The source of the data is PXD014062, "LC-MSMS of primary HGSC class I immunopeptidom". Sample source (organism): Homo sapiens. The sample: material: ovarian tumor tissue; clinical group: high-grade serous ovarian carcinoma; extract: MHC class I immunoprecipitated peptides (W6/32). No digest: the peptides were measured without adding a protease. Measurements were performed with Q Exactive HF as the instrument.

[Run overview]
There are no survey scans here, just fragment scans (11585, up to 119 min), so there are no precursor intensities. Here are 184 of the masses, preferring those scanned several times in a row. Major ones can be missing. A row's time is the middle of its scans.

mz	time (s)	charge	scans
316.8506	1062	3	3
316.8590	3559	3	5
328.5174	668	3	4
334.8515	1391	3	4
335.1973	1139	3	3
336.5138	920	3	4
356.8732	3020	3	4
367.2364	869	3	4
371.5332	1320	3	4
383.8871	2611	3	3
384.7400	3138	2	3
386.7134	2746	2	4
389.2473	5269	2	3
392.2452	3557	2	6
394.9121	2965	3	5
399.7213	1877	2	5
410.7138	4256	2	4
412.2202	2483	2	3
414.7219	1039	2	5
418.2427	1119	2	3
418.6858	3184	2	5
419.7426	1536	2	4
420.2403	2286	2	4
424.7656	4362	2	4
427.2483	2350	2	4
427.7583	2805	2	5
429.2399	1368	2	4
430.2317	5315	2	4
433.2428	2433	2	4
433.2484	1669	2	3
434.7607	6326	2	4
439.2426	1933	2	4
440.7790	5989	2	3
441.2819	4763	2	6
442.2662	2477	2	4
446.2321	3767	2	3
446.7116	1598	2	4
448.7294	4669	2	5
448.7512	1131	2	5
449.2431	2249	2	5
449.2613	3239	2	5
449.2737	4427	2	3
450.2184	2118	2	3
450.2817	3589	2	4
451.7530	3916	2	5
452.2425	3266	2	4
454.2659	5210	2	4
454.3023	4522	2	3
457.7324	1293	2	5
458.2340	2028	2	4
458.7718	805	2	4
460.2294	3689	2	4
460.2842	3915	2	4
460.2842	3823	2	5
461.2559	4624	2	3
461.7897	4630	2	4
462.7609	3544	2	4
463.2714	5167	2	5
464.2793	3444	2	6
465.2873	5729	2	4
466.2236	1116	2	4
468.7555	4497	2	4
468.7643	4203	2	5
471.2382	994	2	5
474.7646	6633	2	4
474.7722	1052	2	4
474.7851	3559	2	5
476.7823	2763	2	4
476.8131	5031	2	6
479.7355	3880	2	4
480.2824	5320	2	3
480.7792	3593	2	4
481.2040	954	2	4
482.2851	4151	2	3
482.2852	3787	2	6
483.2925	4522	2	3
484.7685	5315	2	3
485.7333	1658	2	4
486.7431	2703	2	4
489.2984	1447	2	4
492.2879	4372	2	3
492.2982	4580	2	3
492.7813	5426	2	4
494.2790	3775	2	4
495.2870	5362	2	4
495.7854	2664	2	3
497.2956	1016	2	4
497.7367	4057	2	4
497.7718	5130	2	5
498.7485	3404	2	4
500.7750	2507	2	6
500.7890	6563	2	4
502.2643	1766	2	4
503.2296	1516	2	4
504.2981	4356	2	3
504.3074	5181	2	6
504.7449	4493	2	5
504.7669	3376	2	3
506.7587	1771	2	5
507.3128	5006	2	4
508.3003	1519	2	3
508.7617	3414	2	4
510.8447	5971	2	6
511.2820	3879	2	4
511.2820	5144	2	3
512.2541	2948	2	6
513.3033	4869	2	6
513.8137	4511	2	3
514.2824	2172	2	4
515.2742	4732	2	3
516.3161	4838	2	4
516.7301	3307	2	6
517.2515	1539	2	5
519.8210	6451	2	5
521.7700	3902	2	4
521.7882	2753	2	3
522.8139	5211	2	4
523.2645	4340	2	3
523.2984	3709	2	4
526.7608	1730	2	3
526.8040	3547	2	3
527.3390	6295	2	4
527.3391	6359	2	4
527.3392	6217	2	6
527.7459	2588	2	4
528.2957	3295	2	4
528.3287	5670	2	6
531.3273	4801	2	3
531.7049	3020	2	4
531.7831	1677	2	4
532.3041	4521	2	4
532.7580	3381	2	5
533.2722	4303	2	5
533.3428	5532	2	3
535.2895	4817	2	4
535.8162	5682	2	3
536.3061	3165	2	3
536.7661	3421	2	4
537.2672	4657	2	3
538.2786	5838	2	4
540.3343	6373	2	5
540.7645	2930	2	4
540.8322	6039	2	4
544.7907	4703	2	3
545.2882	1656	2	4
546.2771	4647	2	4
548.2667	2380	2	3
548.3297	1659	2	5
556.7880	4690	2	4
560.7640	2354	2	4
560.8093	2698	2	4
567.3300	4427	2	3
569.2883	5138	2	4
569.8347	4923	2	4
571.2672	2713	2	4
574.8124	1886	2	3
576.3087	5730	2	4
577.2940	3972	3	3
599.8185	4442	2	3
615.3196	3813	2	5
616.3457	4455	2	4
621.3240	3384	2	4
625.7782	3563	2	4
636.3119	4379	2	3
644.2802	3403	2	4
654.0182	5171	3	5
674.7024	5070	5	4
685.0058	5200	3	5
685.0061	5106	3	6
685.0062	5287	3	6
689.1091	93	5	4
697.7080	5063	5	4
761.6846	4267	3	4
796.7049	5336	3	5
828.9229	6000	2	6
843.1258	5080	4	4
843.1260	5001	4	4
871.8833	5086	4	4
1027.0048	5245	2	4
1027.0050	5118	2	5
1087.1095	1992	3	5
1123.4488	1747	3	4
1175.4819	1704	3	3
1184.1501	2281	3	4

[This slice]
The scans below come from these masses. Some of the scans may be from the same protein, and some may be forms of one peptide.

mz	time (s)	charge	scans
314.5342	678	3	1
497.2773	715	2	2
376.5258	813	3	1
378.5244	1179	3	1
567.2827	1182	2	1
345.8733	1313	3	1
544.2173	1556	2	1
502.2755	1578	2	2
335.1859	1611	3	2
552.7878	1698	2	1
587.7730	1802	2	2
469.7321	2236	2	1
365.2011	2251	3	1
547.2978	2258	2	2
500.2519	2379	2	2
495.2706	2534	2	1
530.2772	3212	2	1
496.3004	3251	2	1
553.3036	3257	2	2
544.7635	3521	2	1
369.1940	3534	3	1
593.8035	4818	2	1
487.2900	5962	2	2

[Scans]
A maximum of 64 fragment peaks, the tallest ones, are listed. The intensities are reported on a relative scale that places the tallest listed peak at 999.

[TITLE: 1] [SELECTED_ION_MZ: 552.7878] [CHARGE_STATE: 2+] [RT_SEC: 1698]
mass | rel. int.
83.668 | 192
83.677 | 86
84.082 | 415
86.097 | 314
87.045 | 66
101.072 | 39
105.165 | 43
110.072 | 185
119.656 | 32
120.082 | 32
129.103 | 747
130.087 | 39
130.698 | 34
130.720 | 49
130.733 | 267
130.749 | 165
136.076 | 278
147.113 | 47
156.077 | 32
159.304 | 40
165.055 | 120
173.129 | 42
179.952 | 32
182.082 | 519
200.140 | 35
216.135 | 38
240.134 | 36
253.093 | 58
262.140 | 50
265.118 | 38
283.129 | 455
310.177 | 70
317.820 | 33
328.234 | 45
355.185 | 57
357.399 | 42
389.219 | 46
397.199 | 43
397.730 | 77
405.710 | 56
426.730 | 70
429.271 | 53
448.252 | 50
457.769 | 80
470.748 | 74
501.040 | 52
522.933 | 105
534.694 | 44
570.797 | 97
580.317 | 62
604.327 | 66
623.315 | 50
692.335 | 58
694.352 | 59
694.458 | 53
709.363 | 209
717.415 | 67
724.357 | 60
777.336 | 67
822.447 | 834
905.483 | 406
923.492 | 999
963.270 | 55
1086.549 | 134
Annotated peaks: 182.082 = y1 +Y; 283.129 = y2 +T; 777.336 = y6; 200.140 = b2 +KA; 328.234 = b3 +K; 580.317 = b5 +HD; 709.363 = b6 +E; 355.185 = b6++; 822.447 = b7 +L; 923.492 = b8 +T; 265.118 = y2-H2O; 692.335 = b6-NH3; 905.483 = b8-H2O; 253.093 = int. HD; 84.082 = Imm-K-NH3; 86.097 = Imm-L/I; 110.072 = Imm-H; 136.076 = Imm-Y
Interpretation: KAKHDELTY (0.99)

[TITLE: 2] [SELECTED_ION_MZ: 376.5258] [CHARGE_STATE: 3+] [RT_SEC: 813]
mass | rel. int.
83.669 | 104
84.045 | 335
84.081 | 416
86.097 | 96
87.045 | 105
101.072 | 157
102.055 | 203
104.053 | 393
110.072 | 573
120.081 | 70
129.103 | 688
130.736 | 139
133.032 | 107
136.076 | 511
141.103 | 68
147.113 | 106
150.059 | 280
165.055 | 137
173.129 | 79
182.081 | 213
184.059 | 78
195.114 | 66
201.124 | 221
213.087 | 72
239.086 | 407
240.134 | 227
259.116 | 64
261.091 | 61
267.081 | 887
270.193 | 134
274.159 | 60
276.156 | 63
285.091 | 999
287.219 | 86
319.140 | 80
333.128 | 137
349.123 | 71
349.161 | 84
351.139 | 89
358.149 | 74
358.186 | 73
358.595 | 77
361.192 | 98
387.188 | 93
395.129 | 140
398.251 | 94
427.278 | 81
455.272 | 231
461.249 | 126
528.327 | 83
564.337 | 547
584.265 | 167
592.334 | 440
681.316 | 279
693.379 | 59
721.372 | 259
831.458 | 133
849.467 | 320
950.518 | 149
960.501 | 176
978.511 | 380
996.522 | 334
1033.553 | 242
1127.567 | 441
Annotated peaks: 150.059 = y1 +M; 270.193 = b2 +RL; 398.251 = b3 +Q; 455.272 = b4 +G; 592.334 = b5 +H; 721.372 = b6 +E; 361.192 = b6++; 849.467 = b7 +K; 978.511 = b8 +E; 261.091 = y2-H2O; 831.458 = b7-H2O; 960.501 = b8-H2O; 427.278 = a4; 564.337 = a5; 693.379 = a6; 950.518 = a8; 1127.567 = precursor; 387.188 = int. EKE; 84.045 = Imm-E-H2O; 84.081 = Imm-K-NH3; 86.097 = Imm-L/I; 101.072 = Imm-Q; 102.055 = Imm-E; 104.053 = Imm-M; 110.072 = Imm-H
Interpretation: RLQGHEKEM (0.99)

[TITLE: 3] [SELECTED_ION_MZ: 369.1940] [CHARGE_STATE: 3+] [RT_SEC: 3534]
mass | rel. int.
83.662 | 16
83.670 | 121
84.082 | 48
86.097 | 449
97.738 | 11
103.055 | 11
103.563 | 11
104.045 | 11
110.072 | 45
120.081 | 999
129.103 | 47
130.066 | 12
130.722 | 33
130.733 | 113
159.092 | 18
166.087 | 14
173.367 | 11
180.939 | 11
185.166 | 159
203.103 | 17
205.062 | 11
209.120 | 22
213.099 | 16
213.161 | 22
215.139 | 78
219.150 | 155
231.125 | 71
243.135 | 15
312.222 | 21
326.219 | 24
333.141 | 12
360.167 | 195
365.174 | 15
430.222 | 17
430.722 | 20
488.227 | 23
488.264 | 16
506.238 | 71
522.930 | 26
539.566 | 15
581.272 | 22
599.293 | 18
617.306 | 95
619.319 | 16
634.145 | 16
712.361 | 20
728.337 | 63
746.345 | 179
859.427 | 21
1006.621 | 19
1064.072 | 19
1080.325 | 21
Annotated peaks: 166.087 = y1 +F; 360.167 = y3 +HG; 488.264 = y4 +K; 617.306 = y5 +E; 746.345 = y6 +E; 859.427 = y7 +I; 430.222 = y7++; 599.293 = y5-H2O; 728.337 = y6-H2O; 219.150 = a2; 185.166 = int. VI-CO; 213.161 = int. VI; 215.139 = int. IE-CO; 243.135 = int. IE; 84.082 = Imm-K-NH3; 86.097 = Imm-L/I; 110.072 = Imm-H; 120.081 = Imm-F
Interpretation: FVIEEKHGF (0.99)

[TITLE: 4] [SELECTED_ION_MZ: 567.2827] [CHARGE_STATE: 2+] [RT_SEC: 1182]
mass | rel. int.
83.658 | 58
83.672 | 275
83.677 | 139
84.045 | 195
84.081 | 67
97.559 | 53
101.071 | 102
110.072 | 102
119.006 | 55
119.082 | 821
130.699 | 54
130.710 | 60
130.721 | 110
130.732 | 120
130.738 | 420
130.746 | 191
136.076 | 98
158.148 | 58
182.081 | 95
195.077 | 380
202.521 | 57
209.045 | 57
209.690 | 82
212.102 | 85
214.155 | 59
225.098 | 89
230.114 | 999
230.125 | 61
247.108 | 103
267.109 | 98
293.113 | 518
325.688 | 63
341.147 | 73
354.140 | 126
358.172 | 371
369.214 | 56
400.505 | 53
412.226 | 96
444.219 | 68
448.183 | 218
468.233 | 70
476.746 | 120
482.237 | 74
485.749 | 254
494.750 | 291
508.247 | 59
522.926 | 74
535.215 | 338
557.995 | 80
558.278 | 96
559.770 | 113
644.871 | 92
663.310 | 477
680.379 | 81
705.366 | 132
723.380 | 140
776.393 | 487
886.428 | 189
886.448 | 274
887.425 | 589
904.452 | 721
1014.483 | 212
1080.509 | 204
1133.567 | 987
Annotated peaks: 182.081 = y1 +Y; 448.183 = y3 +HE; 535.215 = y4 +S; 663.310 = y5 +K; 776.393 = y6 +I; 904.452 = y7 +Q; 230.114 = b2 +TQ; 358.172 = b3 +Q; 412.226 = b7++; 476.746 = b8++ +E; 293.113 = y2-H2O; 886.448 = y7-H2O; 887.425 = y7-NH3; 444.219 = y7-NH3++; 508.247 = y8-NH3++; 212.102 = b2-H2O; 341.147 = b3-NH3; 468.233 = b8-NH3++; 558.278 = precursor-H2O++; 1133.567 = precursor; 225.098 = int. SH; 267.109 = int. HE; 354.140 = int. SHE; 482.237 = int. KSHE; 84.045 = Imm-E-H2O; 84.081 = Imm-K-NH3; 101.071 = Imm-Q; 110.072 = Imm-H; 136.076 = Imm-Y
Interpretation: TQQIKSHEY (0.99)

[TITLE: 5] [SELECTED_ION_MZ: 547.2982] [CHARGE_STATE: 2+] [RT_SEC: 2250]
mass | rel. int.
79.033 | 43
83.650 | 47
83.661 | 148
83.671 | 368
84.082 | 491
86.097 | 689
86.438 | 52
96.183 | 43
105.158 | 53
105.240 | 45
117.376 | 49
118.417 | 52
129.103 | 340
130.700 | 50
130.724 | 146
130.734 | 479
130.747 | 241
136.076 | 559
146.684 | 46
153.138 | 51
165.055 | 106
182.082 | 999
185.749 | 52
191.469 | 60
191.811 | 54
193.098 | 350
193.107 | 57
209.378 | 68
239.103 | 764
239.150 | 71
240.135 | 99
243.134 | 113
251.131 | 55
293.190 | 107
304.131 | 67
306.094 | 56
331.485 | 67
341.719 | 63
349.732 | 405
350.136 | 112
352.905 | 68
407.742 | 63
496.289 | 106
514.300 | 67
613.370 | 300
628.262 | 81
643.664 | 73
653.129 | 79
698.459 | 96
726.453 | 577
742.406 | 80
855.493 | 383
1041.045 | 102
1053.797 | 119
Annotated peaks: 182.082 = y1 +Y; 239.103 = y2 +G; 514.300 = b4; 613.370 = b5 +V; 726.453 = b6 +I; 855.493 = b7 +E; 350.136 = y3-H2O; 239.150 = b2-H2O; 240.135 = b2-NH3; 496.289 = b4-H2O; 698.459 = a6; 243.134 = int. IE; 84.082 = Imm-K-NH3; 86.097 = Imm-L/I; 136.076 = Imm-Y
Interpretation: KQKEVIEGY (0.99)

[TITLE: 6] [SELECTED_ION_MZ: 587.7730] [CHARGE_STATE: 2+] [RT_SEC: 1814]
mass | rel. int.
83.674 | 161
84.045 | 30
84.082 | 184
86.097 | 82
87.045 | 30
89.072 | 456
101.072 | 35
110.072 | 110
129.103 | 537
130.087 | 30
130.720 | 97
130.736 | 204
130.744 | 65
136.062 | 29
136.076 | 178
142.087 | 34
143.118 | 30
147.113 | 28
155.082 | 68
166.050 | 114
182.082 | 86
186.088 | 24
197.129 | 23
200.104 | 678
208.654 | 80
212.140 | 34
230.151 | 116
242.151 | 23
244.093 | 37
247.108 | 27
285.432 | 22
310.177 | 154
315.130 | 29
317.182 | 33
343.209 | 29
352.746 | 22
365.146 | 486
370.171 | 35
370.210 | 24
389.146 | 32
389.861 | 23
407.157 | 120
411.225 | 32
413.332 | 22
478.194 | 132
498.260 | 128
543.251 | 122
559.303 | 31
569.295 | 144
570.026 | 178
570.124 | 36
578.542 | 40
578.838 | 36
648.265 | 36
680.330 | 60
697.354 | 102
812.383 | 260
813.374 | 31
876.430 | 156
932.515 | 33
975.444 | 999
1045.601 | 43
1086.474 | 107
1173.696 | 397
Annotated peaks: 182.082 = y1 +Y; 310.177 = y2 +K; 411.225 = y3 +T; 498.260 = y4 +S; 569.295 = y5 +A; 697.354 = y6 +Q; 812.383 = y7 +D; 975.444 = y8 +Y; 200.104 = b2 +AQ; 478.194 = b4 +YD; 680.330 = y6-NH3; 1086.474 = y9-NH3; 543.251 = y9-H2O++; 212.140 = int. TK-H2O; 230.151 = int. TK; 244.093 = int. DQ; 315.130 = int. DQA; 317.182 = int. STK; 407.157 = int. QYD; 84.045 = Imm-Q-NH3; 84.082 = Imm-K-NH3; 101.072 = Imm-Q; 136.076 = Imm-Y
Interpretation: AQYDQASTKY (0.99)

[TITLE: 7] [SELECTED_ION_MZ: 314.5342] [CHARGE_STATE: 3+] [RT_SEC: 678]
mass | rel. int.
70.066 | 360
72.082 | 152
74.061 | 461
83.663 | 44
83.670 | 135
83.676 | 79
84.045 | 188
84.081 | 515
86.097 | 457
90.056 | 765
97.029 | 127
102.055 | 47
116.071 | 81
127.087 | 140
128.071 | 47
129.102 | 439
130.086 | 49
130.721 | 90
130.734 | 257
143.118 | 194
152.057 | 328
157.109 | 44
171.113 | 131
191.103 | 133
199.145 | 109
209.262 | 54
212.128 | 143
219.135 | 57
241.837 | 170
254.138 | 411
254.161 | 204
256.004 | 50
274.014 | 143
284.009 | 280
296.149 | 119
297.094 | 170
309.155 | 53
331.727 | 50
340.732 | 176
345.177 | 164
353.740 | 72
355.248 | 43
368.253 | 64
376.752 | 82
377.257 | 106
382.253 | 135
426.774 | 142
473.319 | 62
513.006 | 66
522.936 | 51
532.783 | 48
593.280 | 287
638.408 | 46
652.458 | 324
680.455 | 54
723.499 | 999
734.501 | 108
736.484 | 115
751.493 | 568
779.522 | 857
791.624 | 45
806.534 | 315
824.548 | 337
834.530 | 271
Annotated peaks: 90.056 = y1 +A; 191.103 = y2 +T; 254.161 = b2 +RP; 382.253 = b3 +K; 680.455 = b6 +KGL; 340.732 = b6++; 751.493 = b7 +A; 426.774 = b8++ +T; 331.727 = b6-H2O++; 834.530 = b8-H2O; 652.458 = a6; 723.499 = a7; 70.066 = Imm-P; 74.061 = Imm-T; 84.081 = Imm-K-NH3; 86.097 = Imm-L/I
Interpretation: RPKKGLATA (0.98)

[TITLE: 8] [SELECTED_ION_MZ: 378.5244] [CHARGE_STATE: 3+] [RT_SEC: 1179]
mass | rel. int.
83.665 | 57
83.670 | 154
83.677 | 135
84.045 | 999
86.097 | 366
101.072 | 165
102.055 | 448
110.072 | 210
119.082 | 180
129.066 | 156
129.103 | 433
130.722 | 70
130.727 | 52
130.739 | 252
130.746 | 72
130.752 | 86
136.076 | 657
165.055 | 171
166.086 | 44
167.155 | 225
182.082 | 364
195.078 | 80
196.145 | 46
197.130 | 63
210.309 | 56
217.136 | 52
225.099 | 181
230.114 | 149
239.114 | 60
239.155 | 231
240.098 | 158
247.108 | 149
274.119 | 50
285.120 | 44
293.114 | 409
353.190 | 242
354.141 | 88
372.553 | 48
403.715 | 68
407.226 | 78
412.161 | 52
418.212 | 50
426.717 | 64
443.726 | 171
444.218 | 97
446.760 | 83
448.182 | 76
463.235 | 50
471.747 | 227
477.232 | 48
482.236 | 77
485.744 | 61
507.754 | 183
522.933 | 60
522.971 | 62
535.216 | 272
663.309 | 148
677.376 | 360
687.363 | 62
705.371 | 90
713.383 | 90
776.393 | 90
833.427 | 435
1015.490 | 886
Same neutral mass as scan 4, at another charge and at about the same time. The peaks in common include scan 4's b2, y1, y3, y4, y5 and y6.
Annotated peaks: 182.082 = y1 +Y; 448.182 = y3 +HE; 535.216 = y4 +S; 663.309 = y5 +K; 776.393 = y6 +I; 230.114 = b2 +TQ; 293.114 = y2-H2O; 443.726 = y7-H2O++; 444.218 = y7-NH3++; 1015.490 = y8-NH3; 507.754 = y8-H2O++; 403.715 = b7-NH3++; 354.141 = int. SHE; 482.236 = int. KSHE; 84.045 = Imm-E-H2O; 86.097 = Imm-L/I; 101.072 = Imm-Q; 102.055 = Imm-E; 110.072 = Imm-H; 136.076 = Imm-Y
Interpretation: TQQIKSHEY (0.99)

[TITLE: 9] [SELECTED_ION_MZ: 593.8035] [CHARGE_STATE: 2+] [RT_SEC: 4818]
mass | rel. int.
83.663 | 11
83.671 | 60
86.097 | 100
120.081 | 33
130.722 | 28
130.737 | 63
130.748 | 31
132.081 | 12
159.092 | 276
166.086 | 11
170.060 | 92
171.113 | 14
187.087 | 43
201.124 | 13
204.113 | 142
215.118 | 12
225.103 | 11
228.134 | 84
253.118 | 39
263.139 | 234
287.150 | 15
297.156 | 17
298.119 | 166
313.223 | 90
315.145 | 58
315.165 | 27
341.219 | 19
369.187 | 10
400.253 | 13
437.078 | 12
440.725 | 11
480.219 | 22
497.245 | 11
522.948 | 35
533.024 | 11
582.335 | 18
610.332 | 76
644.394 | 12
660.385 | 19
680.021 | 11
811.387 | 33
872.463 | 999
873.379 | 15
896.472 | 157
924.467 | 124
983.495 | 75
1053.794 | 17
Annotated peaks: 166.086 = y1 +F; 263.139 = y2 +P; 660.385 = y5 +RQI; 872.463 = y7 +PD; 315.145 = b2 +WQ; 811.387 = b6; 924.467 = b7 +I; 983.495 = y8-NH3; 298.119 = b2-NH3; 287.150 = a2; 896.472 = a7; 369.187 = int. PDR; 497.245 = int. QPDR; 610.332 = int. PDRQI; 86.097 = Imm-L/I; 120.081 = Imm-F; 159.092 = Imm-W
Interpretation: WQPDRQIPF (0.98)

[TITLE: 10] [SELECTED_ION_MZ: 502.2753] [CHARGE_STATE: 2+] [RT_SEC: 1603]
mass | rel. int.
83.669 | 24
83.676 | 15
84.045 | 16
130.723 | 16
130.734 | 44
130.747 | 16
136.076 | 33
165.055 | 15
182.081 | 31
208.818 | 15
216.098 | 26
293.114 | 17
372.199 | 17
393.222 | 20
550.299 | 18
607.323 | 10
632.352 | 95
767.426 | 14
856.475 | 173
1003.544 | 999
Annotated peaks: 393.222 = y3 +RAF; 632.352 = y6 +PAA; 216.098 = b2 +SQ; 372.199 = b3 +R; 767.426 = b7; 1003.544 = precursor; 84.045 = Imm-Q-NH3
Interpretation: SQRPAARAF (0.90)

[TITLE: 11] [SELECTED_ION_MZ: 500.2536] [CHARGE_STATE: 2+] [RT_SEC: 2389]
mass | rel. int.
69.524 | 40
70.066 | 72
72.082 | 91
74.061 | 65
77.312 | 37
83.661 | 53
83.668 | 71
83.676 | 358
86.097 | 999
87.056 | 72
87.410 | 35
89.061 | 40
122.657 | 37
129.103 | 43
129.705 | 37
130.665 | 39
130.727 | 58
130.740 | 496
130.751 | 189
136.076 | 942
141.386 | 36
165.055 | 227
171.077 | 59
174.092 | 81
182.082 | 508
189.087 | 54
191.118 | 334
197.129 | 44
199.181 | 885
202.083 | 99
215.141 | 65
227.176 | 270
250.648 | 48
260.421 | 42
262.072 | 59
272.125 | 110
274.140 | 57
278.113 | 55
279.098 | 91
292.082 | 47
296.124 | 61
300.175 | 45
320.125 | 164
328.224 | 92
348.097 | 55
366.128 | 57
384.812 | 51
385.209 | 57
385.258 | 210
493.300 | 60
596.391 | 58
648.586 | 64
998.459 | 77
Annotated peaks: 182.082 = y1 +Y; 296.124 = y2 +N; 227.176 = b2 +II; 328.224 = b3 +T; 278.113 = y2-H2O; 279.098 = y2-NH3; 366.128 = y3-NH3; 199.181 = a2; 171.077 = int. TS-H2O; 189.087 = int. TS; 197.129 = int. IT-H2O; 202.083 = int. SN; 215.141 = int. IT; 74.061 = Imm-T; 86.097 = Imm-L/I; 87.056 = Imm-N; 136.076 = Imm-Y
Interpretation: IITSTTSNY (0.70)

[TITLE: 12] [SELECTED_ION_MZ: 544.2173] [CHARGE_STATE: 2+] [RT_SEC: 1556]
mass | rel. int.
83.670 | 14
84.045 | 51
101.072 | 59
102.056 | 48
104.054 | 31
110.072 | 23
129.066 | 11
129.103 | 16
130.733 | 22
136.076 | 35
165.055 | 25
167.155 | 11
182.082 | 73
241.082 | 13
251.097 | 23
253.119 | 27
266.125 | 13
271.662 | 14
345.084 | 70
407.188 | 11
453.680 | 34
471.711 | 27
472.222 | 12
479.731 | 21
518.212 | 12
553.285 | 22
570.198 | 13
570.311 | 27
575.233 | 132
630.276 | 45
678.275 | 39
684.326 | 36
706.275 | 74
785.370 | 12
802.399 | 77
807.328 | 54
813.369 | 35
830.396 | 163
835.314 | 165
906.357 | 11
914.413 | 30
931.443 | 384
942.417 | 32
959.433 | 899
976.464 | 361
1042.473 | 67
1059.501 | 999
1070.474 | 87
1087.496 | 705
Annotated peaks: 182.082 = y1 +Y; 253.119 = y2 +A; 266.125 = b2 +HQ; 518.212 = b4 +HD; 575.233 = b5 +G; 706.275 = b6 +M; 835.314 = b7 +E; 906.357 = b8 +A; 453.680 = b8++; 251.097 = b4-NH3++; 678.275 = a6; 84.045 = Imm-E-H2O; 101.072 = Imm-Q; 102.056 = Imm-E; 104.054 = Imm-M; 110.072 = Imm-H; 136.076 = Imm-Y
Interpretation: HQHDGMEAY (0.90)

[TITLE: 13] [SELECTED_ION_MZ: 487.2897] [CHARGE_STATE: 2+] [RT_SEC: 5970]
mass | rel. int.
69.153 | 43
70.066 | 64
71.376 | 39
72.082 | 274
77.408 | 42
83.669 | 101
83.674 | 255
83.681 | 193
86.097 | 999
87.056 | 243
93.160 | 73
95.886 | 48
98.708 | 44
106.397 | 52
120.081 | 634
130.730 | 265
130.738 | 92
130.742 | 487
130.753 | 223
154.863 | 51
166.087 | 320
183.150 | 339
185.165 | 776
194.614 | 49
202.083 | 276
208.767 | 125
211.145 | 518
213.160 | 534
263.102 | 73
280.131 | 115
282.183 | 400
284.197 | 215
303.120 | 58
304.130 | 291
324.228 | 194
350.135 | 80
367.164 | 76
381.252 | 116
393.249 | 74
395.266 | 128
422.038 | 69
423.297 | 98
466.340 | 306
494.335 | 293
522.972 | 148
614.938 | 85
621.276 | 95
Annotated peaks: 166.087 = y1 +F; 280.131 = y2 +N; 367.164 = y3 +S; 213.160 = b2 +VI; 284.197 = b3 +A; 381.252 = b4 +P; 494.335 = b5 +I; 263.102 = y2-NH3; 350.135 = y3-NH3; 185.165 = a2; 466.340 = a5; 183.150 = int. PI-CO; 202.083 = int. SN; 211.145 = int. PI; 282.183 = int. IAP; 324.228 = int. PII; 395.266 = int. IAPI; 70.066 = Imm-P; 72.082 = Imm-V; 86.097 = Imm-L/I; 87.056 = Imm-N; 120.081 = Imm-F
Interpretation: VIAPIISNF (0.99)

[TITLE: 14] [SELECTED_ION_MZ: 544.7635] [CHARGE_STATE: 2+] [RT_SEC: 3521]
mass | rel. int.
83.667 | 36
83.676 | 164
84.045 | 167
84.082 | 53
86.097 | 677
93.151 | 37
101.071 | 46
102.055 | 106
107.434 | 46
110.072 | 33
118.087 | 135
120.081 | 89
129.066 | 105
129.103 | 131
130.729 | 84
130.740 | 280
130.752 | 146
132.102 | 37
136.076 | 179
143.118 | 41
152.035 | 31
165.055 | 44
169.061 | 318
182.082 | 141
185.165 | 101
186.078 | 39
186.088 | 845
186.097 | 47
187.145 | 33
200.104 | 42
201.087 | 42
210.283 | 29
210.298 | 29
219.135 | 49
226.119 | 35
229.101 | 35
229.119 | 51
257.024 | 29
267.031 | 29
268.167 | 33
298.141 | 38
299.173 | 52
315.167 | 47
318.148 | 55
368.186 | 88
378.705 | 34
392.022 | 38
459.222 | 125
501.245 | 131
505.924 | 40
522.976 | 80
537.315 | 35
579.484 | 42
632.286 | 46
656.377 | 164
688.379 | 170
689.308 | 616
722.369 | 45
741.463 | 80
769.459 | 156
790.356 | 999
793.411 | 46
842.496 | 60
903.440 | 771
Annotated peaks: 182.082 = y1 +Y; 501.245 = y3 +YR; 632.286 = y4 +M; 689.308 = y5 +G; 790.356 = y6 +T; 903.440 = y7 +L; 186.088 = b2 +GQ; 299.173 = b3 +L; 169.061 = b2-NH3; 84.045 = Imm-Q-NH3; 86.097 = Imm-L/I; 101.071 = Imm-Q; 136.076 = Imm-Y
Interpretation: GQLTGMYRY (0.99)

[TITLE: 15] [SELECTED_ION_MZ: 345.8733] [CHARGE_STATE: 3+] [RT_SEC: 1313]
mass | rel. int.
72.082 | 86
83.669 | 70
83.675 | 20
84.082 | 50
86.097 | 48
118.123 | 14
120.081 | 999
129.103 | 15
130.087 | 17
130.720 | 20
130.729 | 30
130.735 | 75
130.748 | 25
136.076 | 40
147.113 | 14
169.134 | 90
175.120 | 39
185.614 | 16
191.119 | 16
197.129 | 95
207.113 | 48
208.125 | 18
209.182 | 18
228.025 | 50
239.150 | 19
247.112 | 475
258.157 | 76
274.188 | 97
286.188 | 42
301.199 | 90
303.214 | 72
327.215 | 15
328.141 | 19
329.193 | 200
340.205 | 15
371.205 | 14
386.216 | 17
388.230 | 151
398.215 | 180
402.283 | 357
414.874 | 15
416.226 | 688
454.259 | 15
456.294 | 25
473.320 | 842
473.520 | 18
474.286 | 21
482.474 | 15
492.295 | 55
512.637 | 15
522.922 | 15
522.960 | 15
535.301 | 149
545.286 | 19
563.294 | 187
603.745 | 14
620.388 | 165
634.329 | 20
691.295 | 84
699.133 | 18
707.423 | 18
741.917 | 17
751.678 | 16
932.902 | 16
Annotated peaks: 147.113 = y1 +K; 303.214 = y2 +R; 402.283 = y3 +V; 473.320 = y4 +A; 620.388 = y5 +F; 707.423 = y6 +S; 258.157 = b2 +RT; 329.193 = b3 +A; 416.226 = b4 +S; 563.294 = b5 +F; 634.329 = b6 +A; 129.103 = y1-H2O; 130.087 = y1-NH3; 286.188 = y2-NH3; 456.294 = y4-NH3; 398.215 = b4-H2O; 545.286 = b5-H2O; 301.199 = a3; 388.230 = a4; 535.301 = a5; 327.215 = int. AVR; 474.286 = int. FAVR; 72.082 = Imm-V; 84.082 = Imm-K-NH3; 120.081 = Imm-F
Interpretation: RTASFAVRK (0.99)

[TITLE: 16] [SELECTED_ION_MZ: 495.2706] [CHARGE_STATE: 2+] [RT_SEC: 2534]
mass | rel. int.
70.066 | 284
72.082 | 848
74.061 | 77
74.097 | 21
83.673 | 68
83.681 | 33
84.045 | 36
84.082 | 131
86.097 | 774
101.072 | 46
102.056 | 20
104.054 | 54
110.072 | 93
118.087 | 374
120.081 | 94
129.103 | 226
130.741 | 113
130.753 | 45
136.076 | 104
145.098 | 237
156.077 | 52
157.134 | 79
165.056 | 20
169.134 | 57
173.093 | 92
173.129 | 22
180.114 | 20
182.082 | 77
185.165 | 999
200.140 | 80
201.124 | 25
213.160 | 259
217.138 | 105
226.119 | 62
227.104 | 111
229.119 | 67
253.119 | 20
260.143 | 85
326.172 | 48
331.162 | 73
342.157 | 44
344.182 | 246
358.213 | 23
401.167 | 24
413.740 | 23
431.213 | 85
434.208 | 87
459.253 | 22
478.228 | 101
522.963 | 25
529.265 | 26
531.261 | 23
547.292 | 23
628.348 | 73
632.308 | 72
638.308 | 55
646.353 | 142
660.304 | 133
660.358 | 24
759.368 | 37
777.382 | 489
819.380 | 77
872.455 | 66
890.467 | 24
Annotated peaks: 118.087 = y1 +V; 344.182 = y3 +PE; 431.213 = y4 +S; 777.382 = y7 +MKS; 890.467 = y8 +I; 213.160 = b2 +VI; 646.353 = b6; 872.455 = b8 +PE; 229.119 = y2-H2O; 326.172 = y3-H2O; 759.368 = y7-H2O; 628.348 = b6-H2O; 185.165 = a2; 227.104 = int. PE; 260.143 = int. MK; 401.167 = int. SSPE; 434.208 = int. MKSS; 70.066 = Imm-P; 72.082 = Imm-V; 84.045 = Imm-E-H2O; 84.082 = Imm-K-NH3; 86.097 = Imm-L/I; 102.056 = Imm-E; 104.054 = Imm-M
Interpretation: VIMKSSPEV (0.99)

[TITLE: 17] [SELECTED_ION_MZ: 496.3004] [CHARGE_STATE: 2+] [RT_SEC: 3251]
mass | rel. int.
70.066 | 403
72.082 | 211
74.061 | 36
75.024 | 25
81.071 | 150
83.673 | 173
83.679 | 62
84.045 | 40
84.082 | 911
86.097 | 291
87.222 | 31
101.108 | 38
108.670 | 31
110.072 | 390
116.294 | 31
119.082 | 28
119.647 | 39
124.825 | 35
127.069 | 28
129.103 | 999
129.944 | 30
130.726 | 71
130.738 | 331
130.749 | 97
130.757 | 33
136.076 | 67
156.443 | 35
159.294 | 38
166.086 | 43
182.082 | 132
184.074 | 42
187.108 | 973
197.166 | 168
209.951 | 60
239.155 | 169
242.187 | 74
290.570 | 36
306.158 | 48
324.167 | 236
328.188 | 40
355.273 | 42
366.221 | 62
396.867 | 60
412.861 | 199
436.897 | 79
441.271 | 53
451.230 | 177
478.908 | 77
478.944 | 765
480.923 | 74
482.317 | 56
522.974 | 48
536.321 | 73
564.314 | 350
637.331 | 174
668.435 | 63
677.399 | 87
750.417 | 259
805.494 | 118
Annotated peaks: 187.108 = y2 +PA; 324.167 = y3 +H; 637.331 = y6 +DVV; 750.417 = y7 +L; 242.187 = b2 +KL; 355.273 = b3 +L; 668.435 = b6 +DVV; 805.494 = b7 +H; 306.158 = y3-H2O; 101.108 = a1; 328.188 = int. LDV; 441.271 = int. LLDV; 451.230 = int. DVVH; 70.066 = Imm-P; 72.082 = Imm-V; 84.082 = Imm-K-NH3; 86.097 = Imm-L/I; 110.072 = Imm-H
Interpretation: KLLDVVHPA (0.95)

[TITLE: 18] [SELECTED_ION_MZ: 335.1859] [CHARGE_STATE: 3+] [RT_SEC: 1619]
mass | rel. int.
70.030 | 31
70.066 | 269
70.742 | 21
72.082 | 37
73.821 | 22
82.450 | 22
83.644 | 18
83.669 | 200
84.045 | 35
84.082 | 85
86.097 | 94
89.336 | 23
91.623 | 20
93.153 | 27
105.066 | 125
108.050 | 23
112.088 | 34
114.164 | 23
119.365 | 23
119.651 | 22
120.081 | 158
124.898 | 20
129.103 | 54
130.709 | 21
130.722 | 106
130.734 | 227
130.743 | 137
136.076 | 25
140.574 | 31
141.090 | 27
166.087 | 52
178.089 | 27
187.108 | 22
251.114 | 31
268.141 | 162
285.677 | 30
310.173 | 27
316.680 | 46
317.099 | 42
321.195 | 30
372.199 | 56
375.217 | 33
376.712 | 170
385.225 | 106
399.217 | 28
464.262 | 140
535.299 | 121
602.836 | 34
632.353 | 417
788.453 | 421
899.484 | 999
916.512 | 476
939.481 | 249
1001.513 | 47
Annotated peaks: 166.087 = y1 +F; 464.262 = y4 +ARA; 535.299 = y5 +A; 632.353 = y6 +P; 316.680 = y6++; 788.453 = y7 +R; 916.512 = y8 +Q; 372.199 = b3 +SQR; 899.484 = y8-NH3; 178.089 = b3-NH3++; 375.217 = b7-H2O++; 70.066 = Imm-P; 84.045 = Imm-Q-NH3; 112.088 = Imm-R-NH3; 120.081 = Imm-F
Interpretation: SQRPAARAF (0.99)

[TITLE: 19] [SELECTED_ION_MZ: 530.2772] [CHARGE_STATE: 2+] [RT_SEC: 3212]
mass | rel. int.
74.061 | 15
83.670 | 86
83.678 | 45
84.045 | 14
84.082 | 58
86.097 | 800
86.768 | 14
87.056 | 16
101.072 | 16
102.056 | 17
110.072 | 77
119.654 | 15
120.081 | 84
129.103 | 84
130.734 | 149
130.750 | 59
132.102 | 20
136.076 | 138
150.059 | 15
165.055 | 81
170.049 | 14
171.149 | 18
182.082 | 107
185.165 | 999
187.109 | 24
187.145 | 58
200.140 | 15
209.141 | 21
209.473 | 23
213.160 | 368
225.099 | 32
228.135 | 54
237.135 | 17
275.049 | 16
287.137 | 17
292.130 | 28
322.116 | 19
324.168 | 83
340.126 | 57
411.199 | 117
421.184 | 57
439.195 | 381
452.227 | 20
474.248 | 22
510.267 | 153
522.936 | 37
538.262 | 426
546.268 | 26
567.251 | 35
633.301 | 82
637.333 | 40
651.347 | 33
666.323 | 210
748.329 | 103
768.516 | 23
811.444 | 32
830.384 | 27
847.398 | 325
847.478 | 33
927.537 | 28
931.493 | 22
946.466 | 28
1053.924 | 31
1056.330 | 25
Annotated peaks: 182.082 = y1 +Y; 546.268 = y4 +HVQ; 633.301 = y5 +S; 748.329 = y6 +D; 847.398 = y7 +V; 946.466 = y8 +V; 213.160 = b2 +LV; 651.347 = b6; 292.130 = y2-H2O; 185.165 = a2; 200.140 = int. VQ-CO; 209.141 = int. HV-CO; 225.099 = int. SH; 228.135 = int. VQ; 237.135 = int. HV; 322.116 = int. DSH-H2O; 324.168 = int. SHV; 340.126 = int. DSH; 439.195 = int. VDSH; 452.227 = int. SHVQ; 84.045 = Imm-Q-NH3; 86.097 = Imm-L/I; 101.072 = Imm-Q; 110.072 = Imm-H; 136.076 = Imm-Y
Interpretation: LVVDSHVQY (0.99)

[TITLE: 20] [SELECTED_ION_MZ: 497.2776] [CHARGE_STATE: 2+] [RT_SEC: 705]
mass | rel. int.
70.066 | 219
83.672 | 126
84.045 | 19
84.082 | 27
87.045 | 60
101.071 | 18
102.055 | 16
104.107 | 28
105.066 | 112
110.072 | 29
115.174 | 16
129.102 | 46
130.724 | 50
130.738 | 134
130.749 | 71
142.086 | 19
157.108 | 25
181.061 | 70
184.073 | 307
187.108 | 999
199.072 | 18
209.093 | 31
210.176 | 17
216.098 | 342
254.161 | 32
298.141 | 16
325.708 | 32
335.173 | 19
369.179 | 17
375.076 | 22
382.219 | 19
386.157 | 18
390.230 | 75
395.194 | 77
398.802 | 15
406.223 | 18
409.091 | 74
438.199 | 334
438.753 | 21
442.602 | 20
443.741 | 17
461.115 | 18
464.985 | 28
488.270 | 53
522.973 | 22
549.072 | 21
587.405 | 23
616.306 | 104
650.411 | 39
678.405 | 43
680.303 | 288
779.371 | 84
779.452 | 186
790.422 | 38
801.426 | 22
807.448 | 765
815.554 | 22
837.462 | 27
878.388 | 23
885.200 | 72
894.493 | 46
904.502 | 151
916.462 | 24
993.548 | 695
Annotated peaks: 187.108 = y2 +PA; 254.161 = b2 +RP; 382.219 = b3 +Q; 678.405 = b6 +APK; 807.448 = b7 +E; 904.502 = b8 +P; 298.141 = y3-H2O; 790.422 = b7-NH3; 650.411 = a6; 779.452 = a7; 488.270 = precursor-H2O++; 993.548 = precursor; 70.066 = Imm-P; 84.045 = Imm-E-H2O; 84.082 = Imm-K-NH3; 101.071 = Imm-Q; 102.055 = Imm-E
Interpretation: RPQAPKEPA (0.90)

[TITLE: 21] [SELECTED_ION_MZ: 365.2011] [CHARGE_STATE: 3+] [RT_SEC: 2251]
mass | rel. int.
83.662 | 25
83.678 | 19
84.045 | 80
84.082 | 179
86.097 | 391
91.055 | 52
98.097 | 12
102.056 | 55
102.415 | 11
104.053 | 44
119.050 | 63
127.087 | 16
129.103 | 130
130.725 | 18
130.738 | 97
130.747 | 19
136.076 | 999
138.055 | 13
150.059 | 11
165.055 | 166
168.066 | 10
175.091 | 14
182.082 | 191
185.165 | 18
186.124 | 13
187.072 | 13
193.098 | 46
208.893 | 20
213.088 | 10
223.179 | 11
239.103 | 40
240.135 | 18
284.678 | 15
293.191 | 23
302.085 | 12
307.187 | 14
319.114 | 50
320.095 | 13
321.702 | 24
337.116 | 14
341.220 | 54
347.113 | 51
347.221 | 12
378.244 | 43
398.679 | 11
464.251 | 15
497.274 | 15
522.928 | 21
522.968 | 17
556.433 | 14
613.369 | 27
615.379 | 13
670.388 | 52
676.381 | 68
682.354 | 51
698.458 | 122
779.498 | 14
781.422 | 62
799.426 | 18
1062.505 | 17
Same neutral mass as scan 5, in a different charge state and at about the same time. The peaks in common include that scan's b5, y1 and y2.
Annotated peaks: 182.082 = y1 +Y; 239.103 = y2 +G; 613.369 = b5; 307.187 = b5++; 240.135 = b2-NH3; 497.274 = b4-NH3; 187.072 = int. EG; 84.045 = Imm-E-H2O; 84.082 = Imm-K-NH3; 86.097 = Imm-L/I; 102.056 = Imm-E; 136.076 = Imm-Y
Interpretation: KQKEVIEGY (0.90)

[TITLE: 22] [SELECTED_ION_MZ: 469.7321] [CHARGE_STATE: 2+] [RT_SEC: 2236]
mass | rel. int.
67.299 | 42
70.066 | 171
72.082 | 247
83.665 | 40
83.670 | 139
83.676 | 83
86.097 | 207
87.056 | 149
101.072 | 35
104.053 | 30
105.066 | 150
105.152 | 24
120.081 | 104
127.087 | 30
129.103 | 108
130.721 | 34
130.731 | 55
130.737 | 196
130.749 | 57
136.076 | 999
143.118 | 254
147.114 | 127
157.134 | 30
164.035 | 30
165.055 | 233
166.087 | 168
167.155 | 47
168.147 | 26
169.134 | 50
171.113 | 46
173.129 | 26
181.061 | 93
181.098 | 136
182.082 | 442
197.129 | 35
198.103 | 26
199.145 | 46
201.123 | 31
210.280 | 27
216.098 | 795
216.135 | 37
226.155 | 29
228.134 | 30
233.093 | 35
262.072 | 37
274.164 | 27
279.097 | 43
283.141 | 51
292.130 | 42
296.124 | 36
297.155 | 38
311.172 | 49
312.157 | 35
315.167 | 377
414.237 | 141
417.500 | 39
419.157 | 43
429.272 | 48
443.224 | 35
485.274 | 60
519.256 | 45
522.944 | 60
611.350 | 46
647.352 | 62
Annotated peaks: 182.082 = y1 +Y; 296.124 = y2 +N; 216.098 = b2 +SQ; 315.167 = b3 +V; 414.237 = b4 +V; 485.274 = b5 +A; 279.097 = y2-NH3; 297.155 = b3-H2O; 143.118 = int. VA-CO; 171.113 = int. VA; 199.145 = int. VV; 228.134 = int. QV; 72.082 = Imm-V; 87.056 = Imm-N; 101.072 = Imm-Q; 136.076 = Imm-Y
Interpretation: SQVVAGTNY (0.99)

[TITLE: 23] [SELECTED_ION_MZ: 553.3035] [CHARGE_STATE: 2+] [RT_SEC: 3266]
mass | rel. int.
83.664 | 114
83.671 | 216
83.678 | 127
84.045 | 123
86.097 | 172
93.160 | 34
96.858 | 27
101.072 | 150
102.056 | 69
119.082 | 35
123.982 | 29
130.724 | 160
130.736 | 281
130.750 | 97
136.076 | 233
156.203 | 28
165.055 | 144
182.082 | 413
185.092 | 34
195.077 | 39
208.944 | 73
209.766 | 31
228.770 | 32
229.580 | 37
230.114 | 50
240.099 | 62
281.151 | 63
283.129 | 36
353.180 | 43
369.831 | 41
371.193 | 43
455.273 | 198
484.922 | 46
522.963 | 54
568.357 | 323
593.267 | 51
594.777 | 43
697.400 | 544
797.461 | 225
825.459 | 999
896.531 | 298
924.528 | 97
Annotated peaks: 182.082 = y1 +Y; 281.151 = y2 +V; 455.273 = b4; 568.357 = b5 +L; 697.400 = b6 +E; 825.459 = b7 +Q; 924.528 = b8 +V; 797.461 = a7; 896.531 = a8; 353.180 = int. QLE-H2O; 371.193 = int. QLE; 84.045 = Imm-E-H2O; 86.097 = Imm-L/I; 101.072 = Imm-Q; 102.056 = Imm-E; 136.076 = Imm-Y
Interpretation: RVAQLEQVY (0.99)

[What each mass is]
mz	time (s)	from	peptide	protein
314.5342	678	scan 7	RPKKGLATA	PHF8
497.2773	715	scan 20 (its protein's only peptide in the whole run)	RPQAPKEPA	TRPV6 (rests on one peptide)
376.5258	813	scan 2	RLQGHEKEM	CENPF
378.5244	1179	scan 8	TQQIKSHEY	CENPF
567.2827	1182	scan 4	TQQIKSHEY	CENPF
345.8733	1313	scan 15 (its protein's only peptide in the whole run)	RTASFAVRK	SAMM50 (rests on one peptide)
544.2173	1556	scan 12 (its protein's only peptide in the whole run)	HQHDGMEAY	F8 (rests on one peptide)
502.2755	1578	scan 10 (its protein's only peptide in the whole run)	SQRPAARAF	HGH1 (rests on one peptide)
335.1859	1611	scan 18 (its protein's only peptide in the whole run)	SQRPAARAF	HGH1 (rests on one peptide)
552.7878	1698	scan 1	KAKHDELTY	CSTB
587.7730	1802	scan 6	AQYDQASTKY	CENPF
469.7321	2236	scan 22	SQVVAGTNY	CSTB
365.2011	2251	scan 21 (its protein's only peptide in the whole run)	KQKEVIEGY	TACC3 (rests on one peptide)
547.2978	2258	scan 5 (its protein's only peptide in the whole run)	KQKEVIEGY	TACC3 (rests on one peptide)
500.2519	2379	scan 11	IITSTTSNY (uncertain)	PRPF8, if the peptide is right
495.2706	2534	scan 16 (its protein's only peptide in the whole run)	VIMKSSPEV	CHRAC1 (rests on one peptide)
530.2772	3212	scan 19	LVVDSHVQY	PRPF8
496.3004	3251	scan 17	KLLDVVHPA	CCT7
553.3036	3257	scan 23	RVAQLEQVY	SNRPD3
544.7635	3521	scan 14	GQLTGMYRY	PRPF8
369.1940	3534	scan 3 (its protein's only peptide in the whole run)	FVIEEKHGF	ZMPSTE24 (rests on one peptide)
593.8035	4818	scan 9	WQPDRQIPF	FMR1
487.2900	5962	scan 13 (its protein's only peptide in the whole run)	VIAPIISNF	SLC12A2 (rests on one peptide)

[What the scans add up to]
- Scans 1 and 22: 2 peptides of Cystatin-B (CSTB, P04080). These scans cover residues 45-53 and 89-97 of its 98 residues.
- Scans 2, 4, 6 and 8: 3 peptides of Centromere protein F (CENPF, P49454). These scans cover residues 300-308, 348-357 and 653-661 of its 3114 residues.
- Scans 14 and 19: 2 peptides of Pre-mRNA-processing-splicing factor 8 (PRPF8, Q6P2Q9). These scans cover residues 556-564 and 586-594 of its 2335 residues. Scan 11 may belong here too.